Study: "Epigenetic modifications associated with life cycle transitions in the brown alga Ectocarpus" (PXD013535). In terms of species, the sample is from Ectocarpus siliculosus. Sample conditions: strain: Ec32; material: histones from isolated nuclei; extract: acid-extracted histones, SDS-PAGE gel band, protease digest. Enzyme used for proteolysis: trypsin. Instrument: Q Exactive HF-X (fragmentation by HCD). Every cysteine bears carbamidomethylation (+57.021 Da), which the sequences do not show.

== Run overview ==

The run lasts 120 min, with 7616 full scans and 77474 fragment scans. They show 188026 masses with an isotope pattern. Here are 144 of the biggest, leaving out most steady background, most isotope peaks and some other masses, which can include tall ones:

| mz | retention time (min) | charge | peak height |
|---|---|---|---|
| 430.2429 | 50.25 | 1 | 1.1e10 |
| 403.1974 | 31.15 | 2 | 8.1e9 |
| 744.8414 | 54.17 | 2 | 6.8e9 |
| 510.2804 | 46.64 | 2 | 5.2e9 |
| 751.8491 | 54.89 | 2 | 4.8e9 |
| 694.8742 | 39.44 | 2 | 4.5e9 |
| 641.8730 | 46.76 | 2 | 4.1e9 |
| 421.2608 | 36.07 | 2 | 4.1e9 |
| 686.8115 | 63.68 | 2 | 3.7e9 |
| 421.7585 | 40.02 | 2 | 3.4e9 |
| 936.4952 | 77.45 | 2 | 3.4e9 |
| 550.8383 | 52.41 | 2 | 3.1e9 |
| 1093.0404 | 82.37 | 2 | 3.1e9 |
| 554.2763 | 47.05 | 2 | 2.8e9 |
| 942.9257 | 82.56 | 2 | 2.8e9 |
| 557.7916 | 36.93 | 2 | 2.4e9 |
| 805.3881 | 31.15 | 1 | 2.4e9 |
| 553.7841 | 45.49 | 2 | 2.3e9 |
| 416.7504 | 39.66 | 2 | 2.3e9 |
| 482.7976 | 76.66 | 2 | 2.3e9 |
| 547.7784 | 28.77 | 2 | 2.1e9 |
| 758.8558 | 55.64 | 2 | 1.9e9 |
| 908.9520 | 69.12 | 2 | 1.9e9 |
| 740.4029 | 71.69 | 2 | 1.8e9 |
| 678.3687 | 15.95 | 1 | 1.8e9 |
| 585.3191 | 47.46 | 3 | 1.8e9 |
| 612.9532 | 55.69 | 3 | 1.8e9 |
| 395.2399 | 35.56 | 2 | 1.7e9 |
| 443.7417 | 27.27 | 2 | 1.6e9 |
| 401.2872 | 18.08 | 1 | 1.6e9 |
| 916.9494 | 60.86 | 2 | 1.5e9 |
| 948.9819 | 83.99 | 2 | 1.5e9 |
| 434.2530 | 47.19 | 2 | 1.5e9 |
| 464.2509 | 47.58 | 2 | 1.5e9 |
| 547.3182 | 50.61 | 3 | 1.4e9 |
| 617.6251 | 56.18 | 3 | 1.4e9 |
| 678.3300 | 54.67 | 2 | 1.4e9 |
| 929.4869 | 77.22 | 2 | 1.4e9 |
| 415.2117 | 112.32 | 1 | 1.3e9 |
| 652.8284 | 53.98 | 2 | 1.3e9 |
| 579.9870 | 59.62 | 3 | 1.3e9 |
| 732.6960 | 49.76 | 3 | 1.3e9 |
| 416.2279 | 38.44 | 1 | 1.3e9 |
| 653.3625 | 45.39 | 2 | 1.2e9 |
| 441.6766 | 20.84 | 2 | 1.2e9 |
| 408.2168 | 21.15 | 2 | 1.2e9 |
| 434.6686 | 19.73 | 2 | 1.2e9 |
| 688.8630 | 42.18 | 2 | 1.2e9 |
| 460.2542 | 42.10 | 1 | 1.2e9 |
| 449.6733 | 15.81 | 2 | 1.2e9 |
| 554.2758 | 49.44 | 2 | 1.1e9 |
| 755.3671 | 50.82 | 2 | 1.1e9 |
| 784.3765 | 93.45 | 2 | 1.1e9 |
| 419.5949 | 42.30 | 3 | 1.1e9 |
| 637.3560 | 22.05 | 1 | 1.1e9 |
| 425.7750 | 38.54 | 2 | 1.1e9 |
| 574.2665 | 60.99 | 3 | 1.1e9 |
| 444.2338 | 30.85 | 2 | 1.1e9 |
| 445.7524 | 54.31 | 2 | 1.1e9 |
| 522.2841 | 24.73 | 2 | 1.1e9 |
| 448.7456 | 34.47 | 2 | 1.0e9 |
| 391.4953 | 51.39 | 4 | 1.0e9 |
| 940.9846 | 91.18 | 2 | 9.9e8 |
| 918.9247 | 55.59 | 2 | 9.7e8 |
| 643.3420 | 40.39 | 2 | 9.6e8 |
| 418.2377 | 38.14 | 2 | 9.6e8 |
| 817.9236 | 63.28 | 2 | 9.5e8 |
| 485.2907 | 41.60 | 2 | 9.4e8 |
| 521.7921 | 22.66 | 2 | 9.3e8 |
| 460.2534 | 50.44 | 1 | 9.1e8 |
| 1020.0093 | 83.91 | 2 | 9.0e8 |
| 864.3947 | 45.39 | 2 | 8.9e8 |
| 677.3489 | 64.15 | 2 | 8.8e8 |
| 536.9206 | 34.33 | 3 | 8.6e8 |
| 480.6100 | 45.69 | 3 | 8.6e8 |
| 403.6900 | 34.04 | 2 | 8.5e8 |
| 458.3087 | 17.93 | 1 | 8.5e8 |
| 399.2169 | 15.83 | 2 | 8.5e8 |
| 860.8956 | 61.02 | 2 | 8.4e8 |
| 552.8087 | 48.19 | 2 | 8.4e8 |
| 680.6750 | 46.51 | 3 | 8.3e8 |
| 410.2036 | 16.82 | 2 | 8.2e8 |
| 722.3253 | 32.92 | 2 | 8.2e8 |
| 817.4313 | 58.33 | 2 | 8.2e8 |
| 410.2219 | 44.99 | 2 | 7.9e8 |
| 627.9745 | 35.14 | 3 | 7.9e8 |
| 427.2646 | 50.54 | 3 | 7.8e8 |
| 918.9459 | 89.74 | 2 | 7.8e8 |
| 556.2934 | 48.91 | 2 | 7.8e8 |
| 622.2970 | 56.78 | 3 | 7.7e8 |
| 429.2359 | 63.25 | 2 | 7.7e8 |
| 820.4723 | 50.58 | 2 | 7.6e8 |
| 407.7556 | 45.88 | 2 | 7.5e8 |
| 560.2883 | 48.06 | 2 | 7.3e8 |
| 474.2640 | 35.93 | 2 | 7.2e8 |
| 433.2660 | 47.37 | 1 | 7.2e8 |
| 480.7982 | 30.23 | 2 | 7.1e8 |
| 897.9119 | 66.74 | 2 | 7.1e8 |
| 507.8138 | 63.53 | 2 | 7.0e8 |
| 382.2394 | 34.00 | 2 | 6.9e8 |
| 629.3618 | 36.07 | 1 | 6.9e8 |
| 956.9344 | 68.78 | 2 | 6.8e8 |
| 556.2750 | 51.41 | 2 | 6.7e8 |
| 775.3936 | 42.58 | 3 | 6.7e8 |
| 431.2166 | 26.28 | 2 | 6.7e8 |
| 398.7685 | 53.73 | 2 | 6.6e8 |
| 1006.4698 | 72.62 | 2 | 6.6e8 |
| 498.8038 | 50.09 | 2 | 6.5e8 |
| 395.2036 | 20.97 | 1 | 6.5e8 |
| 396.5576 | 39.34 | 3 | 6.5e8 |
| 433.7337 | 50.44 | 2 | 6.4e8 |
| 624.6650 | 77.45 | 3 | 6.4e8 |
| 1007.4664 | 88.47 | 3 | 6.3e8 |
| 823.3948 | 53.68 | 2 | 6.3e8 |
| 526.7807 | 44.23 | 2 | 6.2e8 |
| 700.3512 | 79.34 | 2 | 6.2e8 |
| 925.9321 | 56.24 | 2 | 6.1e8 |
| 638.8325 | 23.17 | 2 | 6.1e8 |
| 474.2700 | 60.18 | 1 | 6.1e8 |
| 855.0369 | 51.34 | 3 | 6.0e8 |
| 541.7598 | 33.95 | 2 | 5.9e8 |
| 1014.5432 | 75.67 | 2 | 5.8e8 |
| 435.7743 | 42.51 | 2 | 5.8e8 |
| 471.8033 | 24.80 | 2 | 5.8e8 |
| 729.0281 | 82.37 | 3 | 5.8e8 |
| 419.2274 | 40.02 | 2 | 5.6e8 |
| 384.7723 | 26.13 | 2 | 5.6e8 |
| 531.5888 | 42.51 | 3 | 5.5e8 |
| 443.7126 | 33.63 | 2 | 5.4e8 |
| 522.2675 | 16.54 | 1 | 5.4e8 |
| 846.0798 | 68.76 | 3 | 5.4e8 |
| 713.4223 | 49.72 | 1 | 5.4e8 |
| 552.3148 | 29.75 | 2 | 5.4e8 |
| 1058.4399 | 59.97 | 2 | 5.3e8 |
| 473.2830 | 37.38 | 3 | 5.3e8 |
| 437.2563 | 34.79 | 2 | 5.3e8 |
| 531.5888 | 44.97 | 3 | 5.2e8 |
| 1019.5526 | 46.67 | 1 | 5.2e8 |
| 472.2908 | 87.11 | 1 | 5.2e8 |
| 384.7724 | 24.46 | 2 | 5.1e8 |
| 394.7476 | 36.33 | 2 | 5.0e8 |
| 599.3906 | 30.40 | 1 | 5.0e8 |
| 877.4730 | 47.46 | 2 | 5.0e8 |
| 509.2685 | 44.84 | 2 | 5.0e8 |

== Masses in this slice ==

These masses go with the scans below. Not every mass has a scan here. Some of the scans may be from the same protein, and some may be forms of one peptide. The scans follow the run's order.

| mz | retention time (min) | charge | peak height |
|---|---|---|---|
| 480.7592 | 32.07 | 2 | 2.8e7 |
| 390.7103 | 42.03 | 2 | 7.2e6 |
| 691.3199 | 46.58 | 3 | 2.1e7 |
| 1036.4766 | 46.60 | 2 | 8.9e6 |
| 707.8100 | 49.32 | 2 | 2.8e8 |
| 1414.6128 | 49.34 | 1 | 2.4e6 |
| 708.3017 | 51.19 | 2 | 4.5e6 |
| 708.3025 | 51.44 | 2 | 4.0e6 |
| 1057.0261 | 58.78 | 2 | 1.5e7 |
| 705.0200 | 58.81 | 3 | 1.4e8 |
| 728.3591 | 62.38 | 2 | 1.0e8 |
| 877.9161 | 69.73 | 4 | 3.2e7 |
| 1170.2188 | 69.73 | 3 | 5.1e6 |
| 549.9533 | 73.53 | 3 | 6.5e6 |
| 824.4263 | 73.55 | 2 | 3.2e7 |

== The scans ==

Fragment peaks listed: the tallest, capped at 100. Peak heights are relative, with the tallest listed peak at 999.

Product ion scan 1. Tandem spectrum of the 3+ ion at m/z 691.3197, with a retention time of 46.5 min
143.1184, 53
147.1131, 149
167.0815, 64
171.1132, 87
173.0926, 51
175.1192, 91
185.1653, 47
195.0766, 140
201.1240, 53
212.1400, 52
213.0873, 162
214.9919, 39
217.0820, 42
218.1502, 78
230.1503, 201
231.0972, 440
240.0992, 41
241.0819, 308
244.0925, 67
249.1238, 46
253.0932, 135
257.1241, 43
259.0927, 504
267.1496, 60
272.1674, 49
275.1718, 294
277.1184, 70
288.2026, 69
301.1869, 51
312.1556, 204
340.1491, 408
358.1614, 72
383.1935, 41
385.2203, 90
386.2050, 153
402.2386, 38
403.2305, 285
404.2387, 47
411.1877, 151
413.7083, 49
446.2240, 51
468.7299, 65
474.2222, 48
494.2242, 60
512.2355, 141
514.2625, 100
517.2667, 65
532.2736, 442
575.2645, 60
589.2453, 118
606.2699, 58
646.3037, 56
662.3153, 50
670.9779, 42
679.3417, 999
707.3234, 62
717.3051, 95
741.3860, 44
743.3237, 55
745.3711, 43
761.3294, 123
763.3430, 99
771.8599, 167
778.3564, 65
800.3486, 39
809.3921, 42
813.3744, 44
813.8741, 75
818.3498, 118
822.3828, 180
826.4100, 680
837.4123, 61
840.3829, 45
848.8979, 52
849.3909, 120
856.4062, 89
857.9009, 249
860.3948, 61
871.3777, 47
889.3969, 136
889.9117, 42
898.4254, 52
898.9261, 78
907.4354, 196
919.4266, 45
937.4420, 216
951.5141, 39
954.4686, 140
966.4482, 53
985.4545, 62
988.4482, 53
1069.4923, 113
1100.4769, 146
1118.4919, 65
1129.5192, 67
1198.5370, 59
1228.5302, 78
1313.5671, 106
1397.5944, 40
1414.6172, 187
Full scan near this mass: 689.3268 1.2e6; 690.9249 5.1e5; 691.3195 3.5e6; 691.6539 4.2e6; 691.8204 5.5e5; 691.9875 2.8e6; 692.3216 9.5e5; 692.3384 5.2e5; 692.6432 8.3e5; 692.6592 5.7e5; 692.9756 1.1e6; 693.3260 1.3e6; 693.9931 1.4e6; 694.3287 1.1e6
Interpreted peaks:
m/z 147.11: y1 +K
m/z 218.15: y2 +A
m/z 275.17: y3 +G
m/z 403.23: y4 +Q
m/z 532.27: y5 +E
m/z 679.34: y6 +F
m/z 826.41: y7 +F
m/z 413.71: y7(2+)
m/z 954.47: y8 +Q
m/z 1069.49: y9 +D
m/z 1198.54: y10 +E
m/z 1313.57: y11 +D
m/z 1414.62: y12 +T
m/z 771.86: y13(2+) +K
m/z 822.38: y14(2+) +T
m/z 857.90: y15(2+) +A
m/z 907.44: y16(2+) +V
m/z 259.09: b2 +EE
m/z 358.16: b3 +V
m/z 1118.49: b10
m/z 201.12: y2-NH3
m/z 385.22: y4-H2O
m/z 386.21: y4-NH3
m/z 514.26: y5-H2O
m/z 662.32: y6-NH3
m/z 937.44: y8-NH3
m/z 468.73: y8-H2O(2+)
m/z 1397.59: y12-NH3
m/z 763.34: y13-NH3(2+)
m/z 813.37: y14-H2O(2+)
m/z 813.87: y14-NH3(2+)
m/z 848.90: y15-H2O(2+)
m/z 849.39: y15-NH3(2+)
m/z 898.43: y16-H2O(2+)
m/z 898.93: y16-NH3(2+)
m/z 241.08: b2-H2O
m/z 340.15: b3-H2O
m/z 411.19: b4-H2O
m/z 512.24: b5-H2O
m/z 741.39: b7-H2O
m/z 856.41: b8-H2O
m/z 985.45: b9-H2O
m/z 1100.48: b10-H2O
m/z 1228.53: b11-H2O
m/z 231.10: a2
m/z 143.12: int VA-CO
m/z 171.11: int VA
m/z 173.09: int AT
m/z 212.14: int TK-H2O
m/z 217.08: int TD
m/z 230.15: int TK
m/z 244.09: int DQ
m/z 249.12: int FE-CO
m/z 257.12: int QGA
m/z 277.12: int FE
m/z 301.19: int ATK
m/z 402.24: int ATKT
m/z 446.22: int TKTD
m/z 474.22: int KTDE
Rank 1: EEVATKTDEDQFFEQGAK [0.99]
Protein: 60S ribosomal protein L6 (Esi_0055_0025, D7G468)

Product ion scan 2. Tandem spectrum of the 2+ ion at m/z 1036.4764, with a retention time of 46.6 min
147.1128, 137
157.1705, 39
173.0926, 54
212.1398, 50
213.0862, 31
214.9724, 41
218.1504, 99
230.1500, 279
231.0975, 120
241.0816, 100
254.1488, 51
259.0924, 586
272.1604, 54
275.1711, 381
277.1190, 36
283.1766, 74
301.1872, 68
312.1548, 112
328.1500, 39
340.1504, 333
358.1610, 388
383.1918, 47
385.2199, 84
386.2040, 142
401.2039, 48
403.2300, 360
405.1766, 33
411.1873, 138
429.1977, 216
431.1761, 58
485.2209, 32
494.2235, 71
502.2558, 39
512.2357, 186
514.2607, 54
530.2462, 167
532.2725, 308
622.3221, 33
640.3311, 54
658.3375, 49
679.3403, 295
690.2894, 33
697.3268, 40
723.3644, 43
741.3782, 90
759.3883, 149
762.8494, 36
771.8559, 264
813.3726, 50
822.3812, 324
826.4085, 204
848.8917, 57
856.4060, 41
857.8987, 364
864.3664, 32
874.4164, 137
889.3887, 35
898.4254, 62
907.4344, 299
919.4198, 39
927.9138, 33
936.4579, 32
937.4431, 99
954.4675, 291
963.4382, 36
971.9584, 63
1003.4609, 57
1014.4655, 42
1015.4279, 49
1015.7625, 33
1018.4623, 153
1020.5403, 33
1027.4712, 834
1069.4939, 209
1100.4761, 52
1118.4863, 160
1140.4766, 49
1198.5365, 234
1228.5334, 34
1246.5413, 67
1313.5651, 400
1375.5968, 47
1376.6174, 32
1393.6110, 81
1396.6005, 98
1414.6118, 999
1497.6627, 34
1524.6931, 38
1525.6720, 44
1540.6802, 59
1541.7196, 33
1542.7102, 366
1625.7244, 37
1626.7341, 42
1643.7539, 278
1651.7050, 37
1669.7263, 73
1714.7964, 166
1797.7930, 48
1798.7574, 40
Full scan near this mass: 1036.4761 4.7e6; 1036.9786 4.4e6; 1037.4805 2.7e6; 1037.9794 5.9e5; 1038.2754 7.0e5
Same neutral mass as scan 1, at another charge and at about the same time. The peaks in common include scan 1's y9, y10, y11, y12, y13(2+), y14(2+), y15(2+) and y16(2+).
Interpreted peaks:
m/z 147.11: y1 +K
m/z 218.15: y2 +A
m/z 275.17: y3 +G
m/z 403.23: y4 +Q
m/z 532.27: y5 +E
m/z 679.34: y6 +F
m/z 826.41: y7 +F
m/z 954.47: y8 +Q
m/z 1069.49: y9 +D
m/z 1198.54: y10 +E
m/z 1313.57: y11 +D
m/z 1414.61: y12 +T
m/z 1542.71: y13 +K
m/z 771.86: y13(2+)
m/z 1643.75: y14 +T
m/z 822.38: y14(2+)
m/z 1714.80: y15 +A
m/z 857.90: y15(2+)
m/z 907.43: y16(2+) +V
m/z 971.96: y17(2+) +E
m/z 259.09: b2 +EE
m/z 358.16: b3 +V
m/z 429.20: b4 +A
m/z 530.25: b5 +T
m/z 658.34: b6 +K
m/z 759.39: b7 +T
m/z 874.42: b8 +D
m/z 1003.46: b9 +E
m/z 1118.49: b10 +D
m/z 1246.54: b11 +Q
m/z 1393.61: b12 +F
m/z 1540.68: b13 +F
m/z 1669.73: b14 +E
m/z 1797.79: b15 +Q
m/z 927.91: b16(2+) +G
m/z 385.22: y4-H2O
m/z 386.20: y4-NH3
m/z 514.26: y5-H2O
m/z 936.46: y8-H2O
m/z 937.44: y8-NH3
m/z 1396.60: y12-H2O
m/z 1524.69: y13-H2O
m/z 1525.67: y13-NH3
m/z 762.85: y13-H2O(2+)
m/z 1626.73: y14-NH3
m/z 813.37: y14-H2O(2+)
m/z 848.89: y15-H2O(2+)
m/z 898.43: y16-H2O(2+)
m/z 241.08: b2-H2O
m/z 340.15: b3-H2O
m/z 411.19: b4-H2O
m/z 512.24: b5-H2O
m/z 640.33: b6-H2O
m/z 741.38: b7-H2O
m/z 856.41: b8-H2O
m/z 1100.48: b10-H2O
m/z 1228.53: b11-H2O
m/z 1375.60: b12-H2O
m/z 1651.71: b14-H2O
m/z 231.10: a2
m/z 401.20: a4
m/z 1027.47: p-H2O(2+)
m/z 173.09: int AT
m/z 212.14: int TK-H2O
m/z 230.15: int TK
m/z 254.15: int VAT-H2O
m/z 272.16: int VAT
m/z 277.12: int FE
m/z 283.18: int ATK-H2O
m/z 301.19: int ATK
m/z 405.18: int FEQ
Rank 1: EEVATKTDEDQFFEQGAK [0.99]
Protein: 60S ribosomal protein L6 (Esi_0055_0025, D7G468)

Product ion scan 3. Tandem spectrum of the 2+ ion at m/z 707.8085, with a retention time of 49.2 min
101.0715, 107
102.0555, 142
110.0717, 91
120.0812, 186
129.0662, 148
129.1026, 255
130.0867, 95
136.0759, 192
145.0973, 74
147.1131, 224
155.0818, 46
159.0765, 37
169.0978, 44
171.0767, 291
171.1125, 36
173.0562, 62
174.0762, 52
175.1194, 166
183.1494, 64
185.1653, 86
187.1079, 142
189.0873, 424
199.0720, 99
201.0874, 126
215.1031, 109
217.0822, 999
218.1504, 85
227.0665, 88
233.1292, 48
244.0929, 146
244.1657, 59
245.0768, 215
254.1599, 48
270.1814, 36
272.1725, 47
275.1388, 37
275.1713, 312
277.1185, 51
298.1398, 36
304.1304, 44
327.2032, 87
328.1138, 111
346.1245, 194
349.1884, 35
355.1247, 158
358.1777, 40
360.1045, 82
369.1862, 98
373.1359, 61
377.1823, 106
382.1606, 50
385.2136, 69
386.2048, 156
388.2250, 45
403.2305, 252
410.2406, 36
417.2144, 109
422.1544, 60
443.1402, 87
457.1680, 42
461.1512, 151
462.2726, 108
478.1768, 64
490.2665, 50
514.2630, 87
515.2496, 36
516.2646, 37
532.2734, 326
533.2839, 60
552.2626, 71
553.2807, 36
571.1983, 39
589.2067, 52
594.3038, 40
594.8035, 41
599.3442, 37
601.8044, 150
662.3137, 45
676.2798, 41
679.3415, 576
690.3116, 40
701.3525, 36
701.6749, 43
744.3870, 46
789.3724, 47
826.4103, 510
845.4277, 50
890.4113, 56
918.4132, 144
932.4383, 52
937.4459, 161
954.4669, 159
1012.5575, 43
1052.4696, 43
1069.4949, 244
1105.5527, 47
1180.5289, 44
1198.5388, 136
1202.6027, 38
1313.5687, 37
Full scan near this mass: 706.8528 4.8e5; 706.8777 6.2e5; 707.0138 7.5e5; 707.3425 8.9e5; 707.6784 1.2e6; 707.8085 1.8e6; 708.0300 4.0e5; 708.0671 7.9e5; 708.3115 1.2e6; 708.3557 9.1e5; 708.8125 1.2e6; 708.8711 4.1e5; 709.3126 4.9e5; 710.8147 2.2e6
Compared with scan 1, the neutral mass is about 657.33 Da lighter. Shared peaks include scan 1's y4, y5, y6, y7, y8, y9, y10 and y11. Moved by the same mass: that scan's b10 to 461.15 (b4 here).
Interpreted peaks:
m/z 147.11: y1 +K
m/z 218.15: y2 +A
m/z 275.17: y3 +G
m/z 403.23: y4 +Q
m/z 532.27: y5 +E
m/z 679.34: y6 +F
m/z 826.41: y7 +F
m/z 954.47: y8 +Q
m/z 1069.49: y9 +D
m/z 1198.54: y10 +E
m/z 1313.57: y11 +D
m/z 217.08: b2 +TD
m/z 346.12: b3 +E
m/z 461.15: b4 +D
m/z 589.21: b5 +Q
m/z 129.10: y1-H2O
m/z 130.09: y1-NH3
m/z 386.20: y4-NH3
m/z 514.26: y5-H2O
m/z 515.25: y5-NH3
m/z 662.31: y6-NH3
m/z 937.45: y8-NH3
m/z 1052.47: y9-NH3
m/z 1180.53: y10-H2O
m/z 199.07: b2-H2O
m/z 328.11: b3-H2O
m/z 443.14: b4-H2O
m/z 571.20: b5-H2O
m/z 189.09: a2
m/z 129.07: int GA
m/z 227.07: int DE-H2O
m/z 244.09: int DQ
m/z 245.08: int DE
m/z 277.12: int FE
m/z 355.12: int EDQ-H2O
m/z 360.10: int DED
m/z 373.14: int EDQ
m/z 101.07: imm. Q
m/z 102.06: imm. E
m/z 120.08: imm. F
Rank 1: TDEDQFFEQGAK [0.99]
Protein: 60S ribosomal protein L6 (Esi_0055_0025, D7G468)

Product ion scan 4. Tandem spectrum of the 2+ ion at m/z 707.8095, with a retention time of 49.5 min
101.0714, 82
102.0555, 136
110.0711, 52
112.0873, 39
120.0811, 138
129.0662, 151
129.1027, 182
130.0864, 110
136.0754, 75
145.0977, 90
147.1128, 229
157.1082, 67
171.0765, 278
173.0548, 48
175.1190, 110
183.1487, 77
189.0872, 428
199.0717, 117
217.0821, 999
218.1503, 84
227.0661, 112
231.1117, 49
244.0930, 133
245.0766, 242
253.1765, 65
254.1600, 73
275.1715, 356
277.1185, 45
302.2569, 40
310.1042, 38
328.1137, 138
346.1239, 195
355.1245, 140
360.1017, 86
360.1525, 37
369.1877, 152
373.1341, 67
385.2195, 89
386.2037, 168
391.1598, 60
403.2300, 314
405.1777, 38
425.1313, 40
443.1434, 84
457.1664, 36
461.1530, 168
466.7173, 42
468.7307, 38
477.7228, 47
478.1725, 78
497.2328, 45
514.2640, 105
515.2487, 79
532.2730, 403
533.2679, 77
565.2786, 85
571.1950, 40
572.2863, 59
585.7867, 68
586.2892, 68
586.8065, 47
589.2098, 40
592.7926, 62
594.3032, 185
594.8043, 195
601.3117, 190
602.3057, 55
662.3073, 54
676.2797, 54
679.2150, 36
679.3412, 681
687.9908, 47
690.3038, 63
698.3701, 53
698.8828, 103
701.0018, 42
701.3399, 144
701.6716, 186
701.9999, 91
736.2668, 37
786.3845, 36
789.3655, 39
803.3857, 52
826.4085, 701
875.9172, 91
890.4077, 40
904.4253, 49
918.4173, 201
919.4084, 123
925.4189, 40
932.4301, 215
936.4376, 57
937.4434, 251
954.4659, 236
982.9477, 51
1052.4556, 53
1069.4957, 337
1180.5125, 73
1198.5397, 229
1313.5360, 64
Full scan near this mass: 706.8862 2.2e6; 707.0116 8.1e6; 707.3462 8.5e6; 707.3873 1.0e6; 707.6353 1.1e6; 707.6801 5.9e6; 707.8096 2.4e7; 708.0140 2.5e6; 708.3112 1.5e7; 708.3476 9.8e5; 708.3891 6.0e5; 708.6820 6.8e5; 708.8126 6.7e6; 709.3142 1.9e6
The same precursor as scan 3 and at about the same time. Recurring here: scan 3's y3, y4, y5, y6, y7, y8, y9 and y10.
Interpreted peaks:
m/z 147.11: y1 +K
m/z 218.15: y2 +A
m/z 275.17: y3 +G
m/z 403.23: y4 +Q
m/z 532.27: y5 +E
m/z 679.34: y6 +F
m/z 826.41: y7 +F
m/z 954.47: y8 +Q
m/z 1069.50: y9 +D
m/z 1198.54: y10 +E
m/z 217.08: b2 +TD
m/z 346.12: b3 +E
m/z 461.15: b4 +D
m/z 589.21: b5 +Q
m/z 129.10: y1-H2O
m/z 130.09: y1-NH3
m/z 385.22: y4-H2O
m/z 386.20: y4-NH3
m/z 514.26: y5-H2O
m/z 515.25: y5-NH3
m/z 937.44: y8-NH3
m/z 468.73: y8-H2O(2+)
m/z 199.07: b2-H2O
m/z 328.11: b3-H2O
m/z 443.14: b4-H2O
m/z 571.20: b5-H2O
m/z 189.09: a2
m/z 129.07: int GA
m/z 227.07: int DE-H2O
m/z 244.09: int DQ
m/z 245.08: int DE
m/z 277.12: int FE
m/z 355.12: int EDQ-H2O
m/z 360.10: int DED
m/z 373.13: int EDQ
m/z 391.16: int DQF
m/z 405.18: int FEQ
m/z 101.07: imm. Q
m/z 102.06: imm. E
m/z 120.08: imm. F
Rank 1: TDEDQFFEQGAK [0.99]
Protein: 60S ribosomal protein L6 (Esi_0055_0025, D7G468)

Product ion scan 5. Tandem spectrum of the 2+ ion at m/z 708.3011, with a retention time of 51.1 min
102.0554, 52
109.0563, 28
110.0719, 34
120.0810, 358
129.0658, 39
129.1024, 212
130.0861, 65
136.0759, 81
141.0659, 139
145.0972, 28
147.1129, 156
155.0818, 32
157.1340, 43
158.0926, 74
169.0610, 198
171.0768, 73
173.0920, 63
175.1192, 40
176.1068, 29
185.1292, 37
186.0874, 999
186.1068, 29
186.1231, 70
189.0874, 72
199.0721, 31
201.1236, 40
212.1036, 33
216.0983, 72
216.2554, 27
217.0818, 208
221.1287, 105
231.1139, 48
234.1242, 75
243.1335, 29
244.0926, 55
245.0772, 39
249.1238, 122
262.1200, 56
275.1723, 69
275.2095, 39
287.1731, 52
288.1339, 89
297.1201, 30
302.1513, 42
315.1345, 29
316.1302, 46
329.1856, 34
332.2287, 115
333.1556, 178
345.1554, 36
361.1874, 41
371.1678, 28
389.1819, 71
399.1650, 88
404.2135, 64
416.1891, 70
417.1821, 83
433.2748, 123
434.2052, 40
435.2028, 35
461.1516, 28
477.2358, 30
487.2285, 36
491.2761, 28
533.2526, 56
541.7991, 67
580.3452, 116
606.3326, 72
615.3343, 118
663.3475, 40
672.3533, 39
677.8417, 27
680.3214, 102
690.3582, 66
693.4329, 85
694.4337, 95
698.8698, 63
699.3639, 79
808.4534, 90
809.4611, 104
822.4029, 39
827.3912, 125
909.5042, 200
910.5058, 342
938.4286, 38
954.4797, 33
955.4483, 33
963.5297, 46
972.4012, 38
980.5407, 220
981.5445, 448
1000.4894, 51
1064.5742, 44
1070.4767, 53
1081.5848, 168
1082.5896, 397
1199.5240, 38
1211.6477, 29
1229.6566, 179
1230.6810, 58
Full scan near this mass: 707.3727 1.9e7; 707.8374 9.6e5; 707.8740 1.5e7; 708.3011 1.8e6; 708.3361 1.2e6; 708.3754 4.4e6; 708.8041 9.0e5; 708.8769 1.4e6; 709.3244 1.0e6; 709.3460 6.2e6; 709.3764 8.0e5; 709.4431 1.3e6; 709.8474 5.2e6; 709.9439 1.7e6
Compared with scan 4, the neutral mass is about 0.98 Da heavier. Shared peaks include that scan's b2, b4, y1 and y3. Moved by the same mass: that scan's y4 to 404.21, y5 to 533.25, y6 to 680.32, y7 to 827.39, y8 to 955.45.
Interpreted peaks:
m/z 147.11: y1 +K
m/z 275.17: y3 +GA
m/z 404.21: y4 +Q[+0.9840]
m/z 533.25: y5 +E
m/z 680.32: y6 +F
m/z 827.39: y7 +F
m/z 955.45: y8 +Q
m/z 1070.48: y9 +D
m/z 1199.52: y10 +E
m/z 217.08: b2 +TD
m/z 461.15: b4 +ED
m/z 129.10: y1-H2O
m/z 130.09: y1-NH3
m/z 201.12: y2-NH3
m/z 938.43: y8-NH3
m/z 199.07: b2-H2O
m/z 189.09: a2
m/z 102.06: imm. E
m/z 120.08: imm. F
Rank 1: TDEDQFFEQ[+0.9840]GAK [0.99]
Protein: 60S ribosomal protein L6 (Esi_0055_0025, D7G468)

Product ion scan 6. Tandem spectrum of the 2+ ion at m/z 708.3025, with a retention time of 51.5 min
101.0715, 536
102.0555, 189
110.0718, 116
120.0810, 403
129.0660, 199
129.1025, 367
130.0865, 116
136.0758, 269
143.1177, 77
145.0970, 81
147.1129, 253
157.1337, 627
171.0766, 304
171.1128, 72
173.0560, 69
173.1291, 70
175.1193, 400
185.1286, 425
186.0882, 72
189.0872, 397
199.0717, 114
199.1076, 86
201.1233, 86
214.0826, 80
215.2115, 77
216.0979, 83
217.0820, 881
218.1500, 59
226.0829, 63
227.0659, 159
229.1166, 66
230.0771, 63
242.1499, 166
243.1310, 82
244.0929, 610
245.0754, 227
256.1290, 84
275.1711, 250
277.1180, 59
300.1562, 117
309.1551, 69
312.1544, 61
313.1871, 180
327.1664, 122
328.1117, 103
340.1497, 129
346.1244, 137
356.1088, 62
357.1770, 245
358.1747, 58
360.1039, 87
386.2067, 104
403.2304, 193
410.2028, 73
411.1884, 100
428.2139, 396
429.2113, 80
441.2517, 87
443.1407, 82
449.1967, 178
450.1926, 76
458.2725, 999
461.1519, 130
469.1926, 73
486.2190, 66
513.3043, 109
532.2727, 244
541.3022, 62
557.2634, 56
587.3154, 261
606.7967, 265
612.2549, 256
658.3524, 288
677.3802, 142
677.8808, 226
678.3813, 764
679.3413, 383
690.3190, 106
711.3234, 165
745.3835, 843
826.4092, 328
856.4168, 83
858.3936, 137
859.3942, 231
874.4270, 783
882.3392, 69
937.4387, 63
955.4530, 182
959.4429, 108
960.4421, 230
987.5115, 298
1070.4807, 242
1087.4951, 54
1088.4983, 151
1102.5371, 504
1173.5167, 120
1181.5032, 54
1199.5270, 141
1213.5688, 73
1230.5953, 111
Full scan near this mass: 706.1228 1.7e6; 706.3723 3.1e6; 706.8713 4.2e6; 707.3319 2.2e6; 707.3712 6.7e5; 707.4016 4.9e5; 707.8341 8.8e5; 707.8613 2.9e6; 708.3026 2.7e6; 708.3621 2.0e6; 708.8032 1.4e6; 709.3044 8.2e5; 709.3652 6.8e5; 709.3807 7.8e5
Same precursor as scan 5 and at about the same time. A modification may sit on another residue here, which would move the fragments between the two sites. Shared peaks include scan 5's b2, b4, y1, y3, y8, y9 and y10.
Interpreted peaks:
m/z 147.11: y1 +K
m/z 218.15: y2 +A
m/z 275.17: y3 +G
m/z 403.23: y4 +Q
m/z 532.27: y5 +E
m/z 679.34: y6 +F
m/z 826.41: y7 +F
m/z 955.45: y8 +Q[+0.9840]
m/z 1070.48: y9 +D
m/z 1199.53: y10 +E
m/z 217.08: b2 +TD
m/z 346.12: b3 +E
m/z 461.15: b4 +D
m/z 129.10: y1-H2O
m/z 130.09: y1-NH3
m/z 201.12: y2-NH3
m/z 386.21: y4-NH3
m/z 937.44: y8-H2O
m/z 1181.50: y10-H2O
m/z 199.07: b2-H2O
m/z 328.11: b3-H2O
m/z 443.14: b4-H2O
m/z 189.09: a2
m/z 360.10: int DED
m/z 101.07: imm. Q
m/z 102.06: imm. E
m/z 120.08: imm. F
Rank 1: TDEDQ[+0.9840]FFEQGAK [0.99]
Protein: 60S ribosomal protein L6 (Esi_0055_0025, D7G468)

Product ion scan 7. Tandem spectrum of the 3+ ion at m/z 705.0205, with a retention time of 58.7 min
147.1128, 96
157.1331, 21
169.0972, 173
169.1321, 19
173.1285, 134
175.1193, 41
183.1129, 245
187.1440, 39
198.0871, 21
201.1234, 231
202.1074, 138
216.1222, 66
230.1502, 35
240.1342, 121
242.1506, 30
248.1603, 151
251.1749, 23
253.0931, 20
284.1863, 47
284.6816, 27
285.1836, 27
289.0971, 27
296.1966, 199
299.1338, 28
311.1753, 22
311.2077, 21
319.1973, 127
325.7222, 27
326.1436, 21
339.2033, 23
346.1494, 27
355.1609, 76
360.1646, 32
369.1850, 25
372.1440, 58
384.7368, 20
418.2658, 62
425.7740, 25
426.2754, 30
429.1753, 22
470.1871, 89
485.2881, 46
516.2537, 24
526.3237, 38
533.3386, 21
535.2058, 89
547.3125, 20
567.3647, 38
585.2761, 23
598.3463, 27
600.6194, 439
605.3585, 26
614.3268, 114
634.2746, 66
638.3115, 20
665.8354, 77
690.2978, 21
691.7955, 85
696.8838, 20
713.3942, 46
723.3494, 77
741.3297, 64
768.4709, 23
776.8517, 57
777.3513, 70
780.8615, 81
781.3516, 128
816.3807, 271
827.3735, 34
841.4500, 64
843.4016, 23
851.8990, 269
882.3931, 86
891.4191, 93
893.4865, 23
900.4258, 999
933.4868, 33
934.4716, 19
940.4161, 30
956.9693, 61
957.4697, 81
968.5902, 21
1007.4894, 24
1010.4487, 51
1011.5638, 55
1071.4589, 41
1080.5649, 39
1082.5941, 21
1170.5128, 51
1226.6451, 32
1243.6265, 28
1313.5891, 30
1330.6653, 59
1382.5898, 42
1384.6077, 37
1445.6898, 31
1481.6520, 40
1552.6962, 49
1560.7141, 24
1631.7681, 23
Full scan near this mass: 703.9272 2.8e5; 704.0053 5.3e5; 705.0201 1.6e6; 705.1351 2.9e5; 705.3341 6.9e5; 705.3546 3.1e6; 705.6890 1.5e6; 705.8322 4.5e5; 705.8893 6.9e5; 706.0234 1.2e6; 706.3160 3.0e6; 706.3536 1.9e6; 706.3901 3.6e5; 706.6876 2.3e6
Interpreted peaks:
m/z 147.11: y1 +K
m/z 248.16: y2 +T
m/z 319.20: y3 +A
m/z 418.27: y4 +V
m/z 547.31: y5 +E
m/z 1080.56: y9
m/z 1243.63: y10 +Y
m/z 1330.67: y11 +S
m/z 665.84: y11(2+)
m/z 1445.69: y12 +D
m/z 723.35: y12(2+)
m/z 1560.71: y13 +D
m/z 780.86: y13(2+)
m/z 1631.77: y14 +A
m/z 816.38: y14(2+)
m/z 851.90: y15(2+) +A
m/z 900.43: y16(2+) +P
m/z 600.62: y16(3+)
m/z 956.97: y17(2+) +I
m/z 638.31: y17(3+)
m/z 1007.49: y18(2+) +T
m/z 201.12: b2 +VT
m/z 230.15: y2-H2O
m/z 891.42: y16-H2O(2+)
m/z 183.11: b2-H2O
m/z 296.20: b3-H2O
m/z 173.13: a2
m/z 169.10: int PA
m/z 240.13: int PAA
m/z 355.16: int PAAD
m/z 470.19: int PAADD
m/z 957.47: y17(2+) 13C
Rank 1: VTIPAADDSYFTREEVATK [0.99]
Protein: 60S ribosomal protein L6 (Esi_0055_0025, D7G468)

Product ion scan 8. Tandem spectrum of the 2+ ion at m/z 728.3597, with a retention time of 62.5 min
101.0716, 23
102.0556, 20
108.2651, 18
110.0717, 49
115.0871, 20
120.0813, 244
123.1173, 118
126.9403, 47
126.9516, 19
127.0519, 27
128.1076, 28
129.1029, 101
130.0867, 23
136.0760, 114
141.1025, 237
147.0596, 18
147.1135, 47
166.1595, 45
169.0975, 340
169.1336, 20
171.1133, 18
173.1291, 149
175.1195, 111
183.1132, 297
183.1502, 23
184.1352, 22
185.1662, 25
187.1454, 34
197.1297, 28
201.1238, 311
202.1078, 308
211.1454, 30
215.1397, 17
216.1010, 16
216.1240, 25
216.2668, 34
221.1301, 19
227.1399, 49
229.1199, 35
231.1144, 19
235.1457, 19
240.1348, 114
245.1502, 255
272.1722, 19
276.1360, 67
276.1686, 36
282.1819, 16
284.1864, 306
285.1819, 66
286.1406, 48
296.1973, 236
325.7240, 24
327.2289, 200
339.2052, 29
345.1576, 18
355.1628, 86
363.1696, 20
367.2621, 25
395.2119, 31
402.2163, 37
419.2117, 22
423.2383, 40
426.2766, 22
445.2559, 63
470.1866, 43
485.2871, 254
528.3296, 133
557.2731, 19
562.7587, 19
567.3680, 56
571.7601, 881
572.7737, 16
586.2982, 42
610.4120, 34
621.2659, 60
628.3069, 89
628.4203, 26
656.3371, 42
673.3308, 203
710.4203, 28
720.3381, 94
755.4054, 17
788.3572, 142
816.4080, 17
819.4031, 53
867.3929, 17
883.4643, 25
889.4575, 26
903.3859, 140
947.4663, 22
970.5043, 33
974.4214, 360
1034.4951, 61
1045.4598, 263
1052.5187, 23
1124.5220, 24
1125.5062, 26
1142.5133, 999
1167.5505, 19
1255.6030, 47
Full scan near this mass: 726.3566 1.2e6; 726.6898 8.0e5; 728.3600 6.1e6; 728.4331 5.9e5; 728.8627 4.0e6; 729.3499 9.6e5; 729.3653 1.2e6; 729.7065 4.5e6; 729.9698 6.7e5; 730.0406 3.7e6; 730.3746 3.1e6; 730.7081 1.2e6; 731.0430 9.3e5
Compared with scan 7, this peptide measures about 657.33 Da lighter. The peaks in common include that scan's b2. Shifted by that mass: that scan's y9 to 423.24 (y3 here), y10 to 586.30 (y4 here), y11 to 673.33 (y5 here), y12 to 788.36 (y6 here), y13 to 903.39 (y7 here).
Interpreted peaks:
m/z 175.12: y1 +R
m/z 276.17: y2 +T
m/z 423.24: y3 +F
m/z 586.30: y4 +Y
m/z 673.33: y5 +S
m/z 788.36: y6 +D
m/z 903.39: y7 +D
m/z 974.42: y8 +A
m/z 1045.46: y9 +A
m/z 1142.51: y10 +P
m/z 571.76: y10(2+)
m/z 1255.60: y11 +I
m/z 628.31: y11(2+)
m/z 201.12: b2 +VT
m/z 562.76: y10-H2O(2+)
m/z 183.11: b2-H2O
m/z 296.20: b3-H2O
m/z 173.13: a2
m/z 141.10: int PA-CO
m/z 169.10: int PA
m/z 183.15: int IP-CO
m/z 187.15: int TI-CO
m/z 197.13: int TI-H2O
m/z 211.15: int IP
m/z 215.14: int TI
m/z 240.13: int PAA
m/z 282.18: int IPA
m/z 355.16: int PAAD
m/z 470.19: int PAADD
m/z 120.08: imm. F
m/z 136.08: imm. Y
Rank 1: VTIPAADDSYFTR [0.99]
Protein: 60S ribosomal protein L6 (Esi_0055_0025, D7G468)

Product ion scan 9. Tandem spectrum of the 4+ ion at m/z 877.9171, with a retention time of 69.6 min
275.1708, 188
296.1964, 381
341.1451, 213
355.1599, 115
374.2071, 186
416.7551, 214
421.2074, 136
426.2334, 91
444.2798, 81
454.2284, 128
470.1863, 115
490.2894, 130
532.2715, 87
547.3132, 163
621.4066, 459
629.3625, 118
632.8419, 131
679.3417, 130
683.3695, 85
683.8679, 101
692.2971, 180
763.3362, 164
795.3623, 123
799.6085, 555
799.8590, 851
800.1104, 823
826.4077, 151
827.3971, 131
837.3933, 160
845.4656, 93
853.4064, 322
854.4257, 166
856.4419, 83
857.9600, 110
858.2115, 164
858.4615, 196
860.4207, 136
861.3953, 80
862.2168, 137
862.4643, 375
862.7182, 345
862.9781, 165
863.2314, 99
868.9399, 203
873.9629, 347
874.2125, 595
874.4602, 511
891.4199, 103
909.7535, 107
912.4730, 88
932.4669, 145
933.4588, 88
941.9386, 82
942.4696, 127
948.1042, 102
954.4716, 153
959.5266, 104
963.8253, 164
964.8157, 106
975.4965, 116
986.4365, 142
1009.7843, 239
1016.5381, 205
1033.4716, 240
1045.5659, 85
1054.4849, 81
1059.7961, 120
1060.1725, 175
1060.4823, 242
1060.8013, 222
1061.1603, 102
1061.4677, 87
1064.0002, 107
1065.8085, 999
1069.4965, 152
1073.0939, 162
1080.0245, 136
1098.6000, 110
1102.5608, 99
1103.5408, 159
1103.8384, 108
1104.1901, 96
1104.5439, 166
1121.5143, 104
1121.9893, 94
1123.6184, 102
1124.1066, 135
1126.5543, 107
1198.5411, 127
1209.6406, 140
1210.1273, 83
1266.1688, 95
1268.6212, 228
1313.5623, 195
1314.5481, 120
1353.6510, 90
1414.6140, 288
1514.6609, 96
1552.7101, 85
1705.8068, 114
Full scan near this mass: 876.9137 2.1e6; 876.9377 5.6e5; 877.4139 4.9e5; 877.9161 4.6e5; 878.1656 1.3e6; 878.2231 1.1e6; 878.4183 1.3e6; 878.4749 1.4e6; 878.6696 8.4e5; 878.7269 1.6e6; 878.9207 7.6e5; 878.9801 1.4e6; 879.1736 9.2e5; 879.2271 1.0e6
Relative to scan 2, the neutral mass is about 1436.70 Da heavier. Shared peaks include scan 2's y5, y6, y7, y8, y9, y10, y11 and y12.
Interpreted peaks:
m/z 275.17: y3 +GAK
m/z 532.27: y5 +EQ
m/z 679.34: y6 +F
m/z 826.41: y7 +F
m/z 954.47: y8 +Q
m/z 1069.50: y9 +D
m/z 1198.54: y10 +E
m/z 1313.56: y11 +D
m/z 1414.61: y12 +T
m/z 1009.78: y26(3+)
m/z 1065.81: y28(3+) +PA
m/z 799.61: y28(4+)
m/z 1033.47: b10
m/z 933.46: b17(2+)
m/z 1121.51: b30(3+)
m/z 763.34: y13-NH3(2+)
m/z 296.20: b3-H2O
m/z 799.86: y28(4+) 13C
m/z 800.11: y28(4+) 13C2
Rank 1: VTIPAADDSYFTREEVATKTDEDQFFEQGAK [0.90]
Protein: 60S ribosomal protein L6 (Esi_0055_0025, D7G468)

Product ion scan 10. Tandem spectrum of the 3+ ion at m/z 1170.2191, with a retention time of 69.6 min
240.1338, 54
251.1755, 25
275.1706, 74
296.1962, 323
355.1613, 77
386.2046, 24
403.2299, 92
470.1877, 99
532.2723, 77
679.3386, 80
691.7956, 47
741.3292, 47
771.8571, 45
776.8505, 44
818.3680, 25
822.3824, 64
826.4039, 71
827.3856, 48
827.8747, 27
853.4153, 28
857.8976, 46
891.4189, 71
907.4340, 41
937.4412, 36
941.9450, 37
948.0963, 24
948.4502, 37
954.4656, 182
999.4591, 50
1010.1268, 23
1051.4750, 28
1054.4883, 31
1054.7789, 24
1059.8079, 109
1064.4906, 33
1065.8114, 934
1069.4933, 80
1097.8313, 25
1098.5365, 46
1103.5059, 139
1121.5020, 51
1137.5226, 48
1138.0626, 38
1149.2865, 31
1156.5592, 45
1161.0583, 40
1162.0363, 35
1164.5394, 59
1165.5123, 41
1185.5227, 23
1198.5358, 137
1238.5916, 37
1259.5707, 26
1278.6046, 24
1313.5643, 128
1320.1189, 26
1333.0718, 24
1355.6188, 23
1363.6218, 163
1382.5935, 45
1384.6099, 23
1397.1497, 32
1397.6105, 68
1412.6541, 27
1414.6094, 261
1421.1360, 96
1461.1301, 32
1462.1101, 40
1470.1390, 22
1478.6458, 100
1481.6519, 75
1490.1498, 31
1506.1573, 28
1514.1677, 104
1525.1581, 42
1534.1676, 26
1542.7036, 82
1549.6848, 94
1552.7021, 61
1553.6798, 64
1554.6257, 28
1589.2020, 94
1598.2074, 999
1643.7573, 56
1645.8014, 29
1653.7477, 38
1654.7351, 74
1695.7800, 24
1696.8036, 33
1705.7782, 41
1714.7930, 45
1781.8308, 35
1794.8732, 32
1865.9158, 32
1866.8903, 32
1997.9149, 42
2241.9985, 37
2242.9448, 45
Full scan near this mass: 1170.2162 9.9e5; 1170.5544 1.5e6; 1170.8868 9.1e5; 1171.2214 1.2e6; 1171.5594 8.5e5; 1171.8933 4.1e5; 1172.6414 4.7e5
The same neutral mass as scan 9, in a different charge state and at about the same time. The peaks in common include scan 9's y6, y7, y8, y9, y10, y11, y12 and y28(3+).
Interpreted peaks:
m/z 275.17: y3 +GAK
m/z 403.23: y4 +Q
m/z 532.27: y5 +E
m/z 679.34: y6 +F
m/z 826.40: y7 +F
m/z 954.47: y8 +Q
m/z 1069.49: y9 +D
m/z 1198.54: y10 +E
m/z 1313.56: y11 +D
m/z 1414.61: y12 +T
m/z 1542.70: y13 +K
m/z 771.86: y13(2+)
m/z 1643.76: y14 +T
m/z 822.38: y14(2+)
m/z 1714.79: y15 +A
m/z 857.90: y15(2+)
m/z 907.43: y16(2+) +V
m/z 1238.59: y21(2+)
m/z 1320.12: y22(2+) +Y
m/z 1363.62: y23(2+) +S
m/z 1421.14: y24(2+) +D
m/z 1478.65: y25(2+) +D
m/z 1514.17: y26(2+) +A
m/z 1549.68: y27(2+) +A
m/z 1598.21: y28(2+) +P
m/z 1065.81: y28(3+)
m/z 1654.74: y29(2+) +I
m/z 1103.51: y29(3+)
m/z 1695.78: b15
m/z 1794.87: b16 +V
m/z 1865.92: b17 +A
m/z 1098.54: b20(2+) +TKT
m/z 386.20: y4-NH3
m/z 937.44: y8-NH3
m/z 1051.48: y9-H2O
m/z 1397.61: y12-NH3
m/z 1696.80: y15-H2O
m/z 1412.65: y24-NH3(2+)
m/z 1470.14: y25-NH3(2+)
m/z 1589.20: y28-H2O(2+)
m/z 296.20: b3-H2O
m/z 1164.54: p-NH3(3+)
m/z 240.13: int PAA
m/z 355.16: int PAAD
m/z 470.19: int PAADD
Rank 1: VTIPAADDSYFTREEVATKTDEDQFFEQGAK [0.99]
Protein: 60S ribosomal protein L6 (Esi_0055_0025, D7G468)

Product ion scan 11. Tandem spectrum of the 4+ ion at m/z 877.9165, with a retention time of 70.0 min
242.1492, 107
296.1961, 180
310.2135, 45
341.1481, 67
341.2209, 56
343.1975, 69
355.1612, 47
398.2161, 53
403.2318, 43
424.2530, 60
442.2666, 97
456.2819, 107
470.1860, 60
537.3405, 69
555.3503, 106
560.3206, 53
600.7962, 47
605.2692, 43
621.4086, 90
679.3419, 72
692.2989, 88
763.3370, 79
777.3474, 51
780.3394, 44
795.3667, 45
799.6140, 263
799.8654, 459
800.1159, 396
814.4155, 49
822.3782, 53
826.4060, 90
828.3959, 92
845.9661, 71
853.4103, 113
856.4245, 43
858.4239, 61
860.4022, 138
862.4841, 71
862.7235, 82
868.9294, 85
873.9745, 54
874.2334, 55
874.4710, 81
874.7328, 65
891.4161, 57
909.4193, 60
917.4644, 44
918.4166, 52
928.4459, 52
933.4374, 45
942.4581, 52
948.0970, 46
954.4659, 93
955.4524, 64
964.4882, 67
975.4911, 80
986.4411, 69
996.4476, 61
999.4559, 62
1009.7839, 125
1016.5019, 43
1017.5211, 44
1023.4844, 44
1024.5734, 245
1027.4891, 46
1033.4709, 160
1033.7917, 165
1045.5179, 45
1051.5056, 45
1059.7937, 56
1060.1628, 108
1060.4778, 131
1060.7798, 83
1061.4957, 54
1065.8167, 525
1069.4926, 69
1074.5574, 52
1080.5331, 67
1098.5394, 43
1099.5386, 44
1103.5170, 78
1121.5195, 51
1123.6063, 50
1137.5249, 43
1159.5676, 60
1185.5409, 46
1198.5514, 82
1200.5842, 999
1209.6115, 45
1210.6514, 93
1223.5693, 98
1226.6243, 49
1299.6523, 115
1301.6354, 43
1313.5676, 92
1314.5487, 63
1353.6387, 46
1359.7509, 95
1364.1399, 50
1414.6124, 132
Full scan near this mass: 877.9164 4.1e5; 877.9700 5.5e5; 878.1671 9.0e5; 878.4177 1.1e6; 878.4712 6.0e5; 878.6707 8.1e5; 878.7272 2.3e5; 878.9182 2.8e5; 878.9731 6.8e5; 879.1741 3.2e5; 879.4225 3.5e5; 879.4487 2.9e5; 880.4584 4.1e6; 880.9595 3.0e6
Same neutral mass as scan 10, at another charge and at about the same time. The peaks in common include scan 10's y8, y9, y10, y11, y12, y14(2+), y28(3+) and y29(3+).
Interpreted peaks:
m/z 403.23: y4
m/z 679.34: y6 +FE
m/z 826.41: y7 +F
m/z 954.47: y8 +Q
m/z 1069.49: y9 +D
m/z 1198.55: y10 +E
m/z 1313.57: y11 +D
m/z 1414.61: y12 +T
m/z 822.38: y14(2+) +TK
m/z 909.42: y23(3+)
m/z 1009.78: y26(3+) +ADD
m/z 1065.82: y28(3+) +PA
m/z 799.61: y28(4+)
m/z 1103.52: y29(3+) +I
m/z 1033.47: b10
m/z 933.44: b17(2+)
m/z 1098.54: b20(2+) +TKT
m/z 1121.52: b30(3+)
m/z 763.34: y13-NH3(2+)
m/z 1027.49: y18-H2O(2+)
m/z 296.20: b3-H2O
m/z 355.16: int PAAD
m/z 470.19: int PAADD
m/z 799.87: y28(4+) 13C
m/z 800.12: y28(4+) 13C2
Rank 1: VTIPAADDSYFTREEVATKTDEDQFFEQGAK [0.99]
Protein: 60S ribosomal protein L6 (Esi_0055_0025, D7G468)

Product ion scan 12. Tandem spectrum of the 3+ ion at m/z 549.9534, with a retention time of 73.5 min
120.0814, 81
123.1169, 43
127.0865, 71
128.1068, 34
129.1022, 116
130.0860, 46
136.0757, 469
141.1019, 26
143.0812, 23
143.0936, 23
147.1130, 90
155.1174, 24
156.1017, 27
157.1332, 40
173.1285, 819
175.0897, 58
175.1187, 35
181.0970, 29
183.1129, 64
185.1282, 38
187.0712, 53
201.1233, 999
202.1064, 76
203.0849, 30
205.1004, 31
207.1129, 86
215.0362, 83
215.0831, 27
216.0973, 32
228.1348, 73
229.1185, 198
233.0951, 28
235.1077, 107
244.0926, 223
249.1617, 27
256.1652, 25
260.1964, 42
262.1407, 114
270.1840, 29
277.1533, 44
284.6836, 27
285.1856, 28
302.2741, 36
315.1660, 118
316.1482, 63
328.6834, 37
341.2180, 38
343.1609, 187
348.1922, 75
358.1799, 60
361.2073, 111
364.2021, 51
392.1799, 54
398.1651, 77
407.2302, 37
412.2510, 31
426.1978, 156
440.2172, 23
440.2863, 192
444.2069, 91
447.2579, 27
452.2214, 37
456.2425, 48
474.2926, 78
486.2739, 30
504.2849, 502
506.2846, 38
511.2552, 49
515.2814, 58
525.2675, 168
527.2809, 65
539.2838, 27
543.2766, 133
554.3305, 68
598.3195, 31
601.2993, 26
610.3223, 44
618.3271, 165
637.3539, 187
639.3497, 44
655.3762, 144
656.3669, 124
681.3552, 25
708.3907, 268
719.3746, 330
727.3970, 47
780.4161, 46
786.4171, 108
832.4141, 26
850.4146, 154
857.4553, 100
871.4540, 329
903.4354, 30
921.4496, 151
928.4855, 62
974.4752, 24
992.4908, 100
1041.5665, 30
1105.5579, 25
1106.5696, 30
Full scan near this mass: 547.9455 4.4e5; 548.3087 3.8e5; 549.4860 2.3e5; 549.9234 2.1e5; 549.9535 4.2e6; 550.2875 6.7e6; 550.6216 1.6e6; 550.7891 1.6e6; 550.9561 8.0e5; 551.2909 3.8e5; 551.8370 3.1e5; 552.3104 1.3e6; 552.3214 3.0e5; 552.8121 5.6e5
Interpreted peaks:
m/z 147.11: y1 +K
m/z 260.20: y2 +L
m/z 407.23: y3 +M[+15.9949]
m/z 504.28: y4 +P
m/z 618.33: y5 +N
m/z 719.37: y6 +T
m/z 850.41: y7 +M
m/z 921.45: y8 +A
m/z 992.49: y9 +A
m/z 201.12: b2 +TV
m/z 316.15: b3 +D
m/z 444.21: b5 +AG
m/z 543.28: b6 +V
m/z 656.37: b7 +L
m/z 727.40: b8 +A
m/z 129.10: y1-H2O
m/z 130.09: y1-NH3
m/z 440.29: y4-CH4SO
m/z 486.27: y4-H2O
m/z 554.33: y5-CH4SO
m/z 601.30: y5-NH3
m/z 655.38: y6-CH4SO
m/z 786.42: y7-CH4SO
m/z 832.41: y7-H2O
m/z 857.46: y8-CH4SO
m/z 903.44: y8-H2O
m/z 452.22: y8-H2O(2+)
m/z 928.49: y9-CH4SO
m/z 974.48: y9-H2O
m/z 183.11: b2-H2O
m/z 426.20: b5-H2O
m/z 525.27: b6-H2O
m/z 780.42: b9-H2O
m/z 173.13: a2
m/z 515.28: a6
m/z 143.08: int AA
m/z 157.13: int LA-CO
m/z 175.09: int AM-CO
m/z 185.13: int LA
m/z 187.07: int DA
m/z 203.08: int AM
m/z 205.10: int MT-CO
m/z 215.08: int MT-H2O
m/z 216.10: int TN
m/z 228.13: int AGV
m/z 233.10: int MT
m/z 244.09: int DAG
m/z 256.17: int LAA
m/z 341.22: int AGVL
m/z 343.16: int VDAG
m/z 358.18: int PM[+15.9949]L
Rank 1: TVDAGVLAAMTNPM[+15.9949]LK [0.99]
Protein: 60S ribosomal protein L6 (Esi_0055_0025, D7G468)

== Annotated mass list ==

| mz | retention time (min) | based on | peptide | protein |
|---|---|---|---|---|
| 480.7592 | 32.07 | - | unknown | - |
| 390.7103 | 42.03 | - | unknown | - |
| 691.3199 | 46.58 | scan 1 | EEVATKTDEDQFFEQGAK | 60S ribosomal protein L6 (D7G468) |
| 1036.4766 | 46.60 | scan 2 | EEVATKTDEDQFFEQGAK | 60S ribosomal protein L6 (D7G468) |
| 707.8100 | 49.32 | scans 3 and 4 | TDEDQFFEQGAK | 60S ribosomal protein L6 (D7G468) |
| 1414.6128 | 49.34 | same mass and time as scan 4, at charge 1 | TDEDQFFEQGAK | 60S ribosomal protein L6 (D7G468) |
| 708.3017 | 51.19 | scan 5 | TDEDQFFEQ[+0.9840]GAK | 60S ribosomal protein L6 (D7G468) |
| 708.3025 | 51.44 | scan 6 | TDEDQ[+0.9840]FFEQGAK | 60S ribosomal protein L6 (D7G468) |
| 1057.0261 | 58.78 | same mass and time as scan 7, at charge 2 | VTIPAADDSYFTREEVATK | 60S ribosomal protein L6 (D7G468) |
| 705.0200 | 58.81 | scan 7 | VTIPAADDSYFTREEVATK | 60S ribosomal protein L6 (D7G468) |
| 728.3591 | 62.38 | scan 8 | VTIPAADDSYFTR | 60S ribosomal protein L6 (D7G468) |
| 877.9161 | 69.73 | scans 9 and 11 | VTIPAADDSYFTREEVATKTDEDQFFEQGAK | 60S ribosomal protein L6 (D7G468) |
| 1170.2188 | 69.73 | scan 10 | VTIPAADDSYFTREEVATKTDEDQFFEQGAK | 60S ribosomal protein L6 (D7G468) |
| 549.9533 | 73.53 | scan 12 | TVDAGVLAAMTNPM[+15.9949]LK | 60S ribosomal protein L6 (D7G468) |
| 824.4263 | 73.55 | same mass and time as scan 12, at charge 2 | TVDAGVLAAMTNPM[+15.9949]LK | 60S ribosomal protein L6 (D7G468) |

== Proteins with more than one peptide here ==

- Scans 1, 2, 3, 4, 5, 6, 7, 8, 9, 10, 11 and 12: 6 peptides of 60S ribosomal protein L6 (Esi_0055_0025, D7G468). These scans cover residues 100-130 and 144-159 of its 179 residues.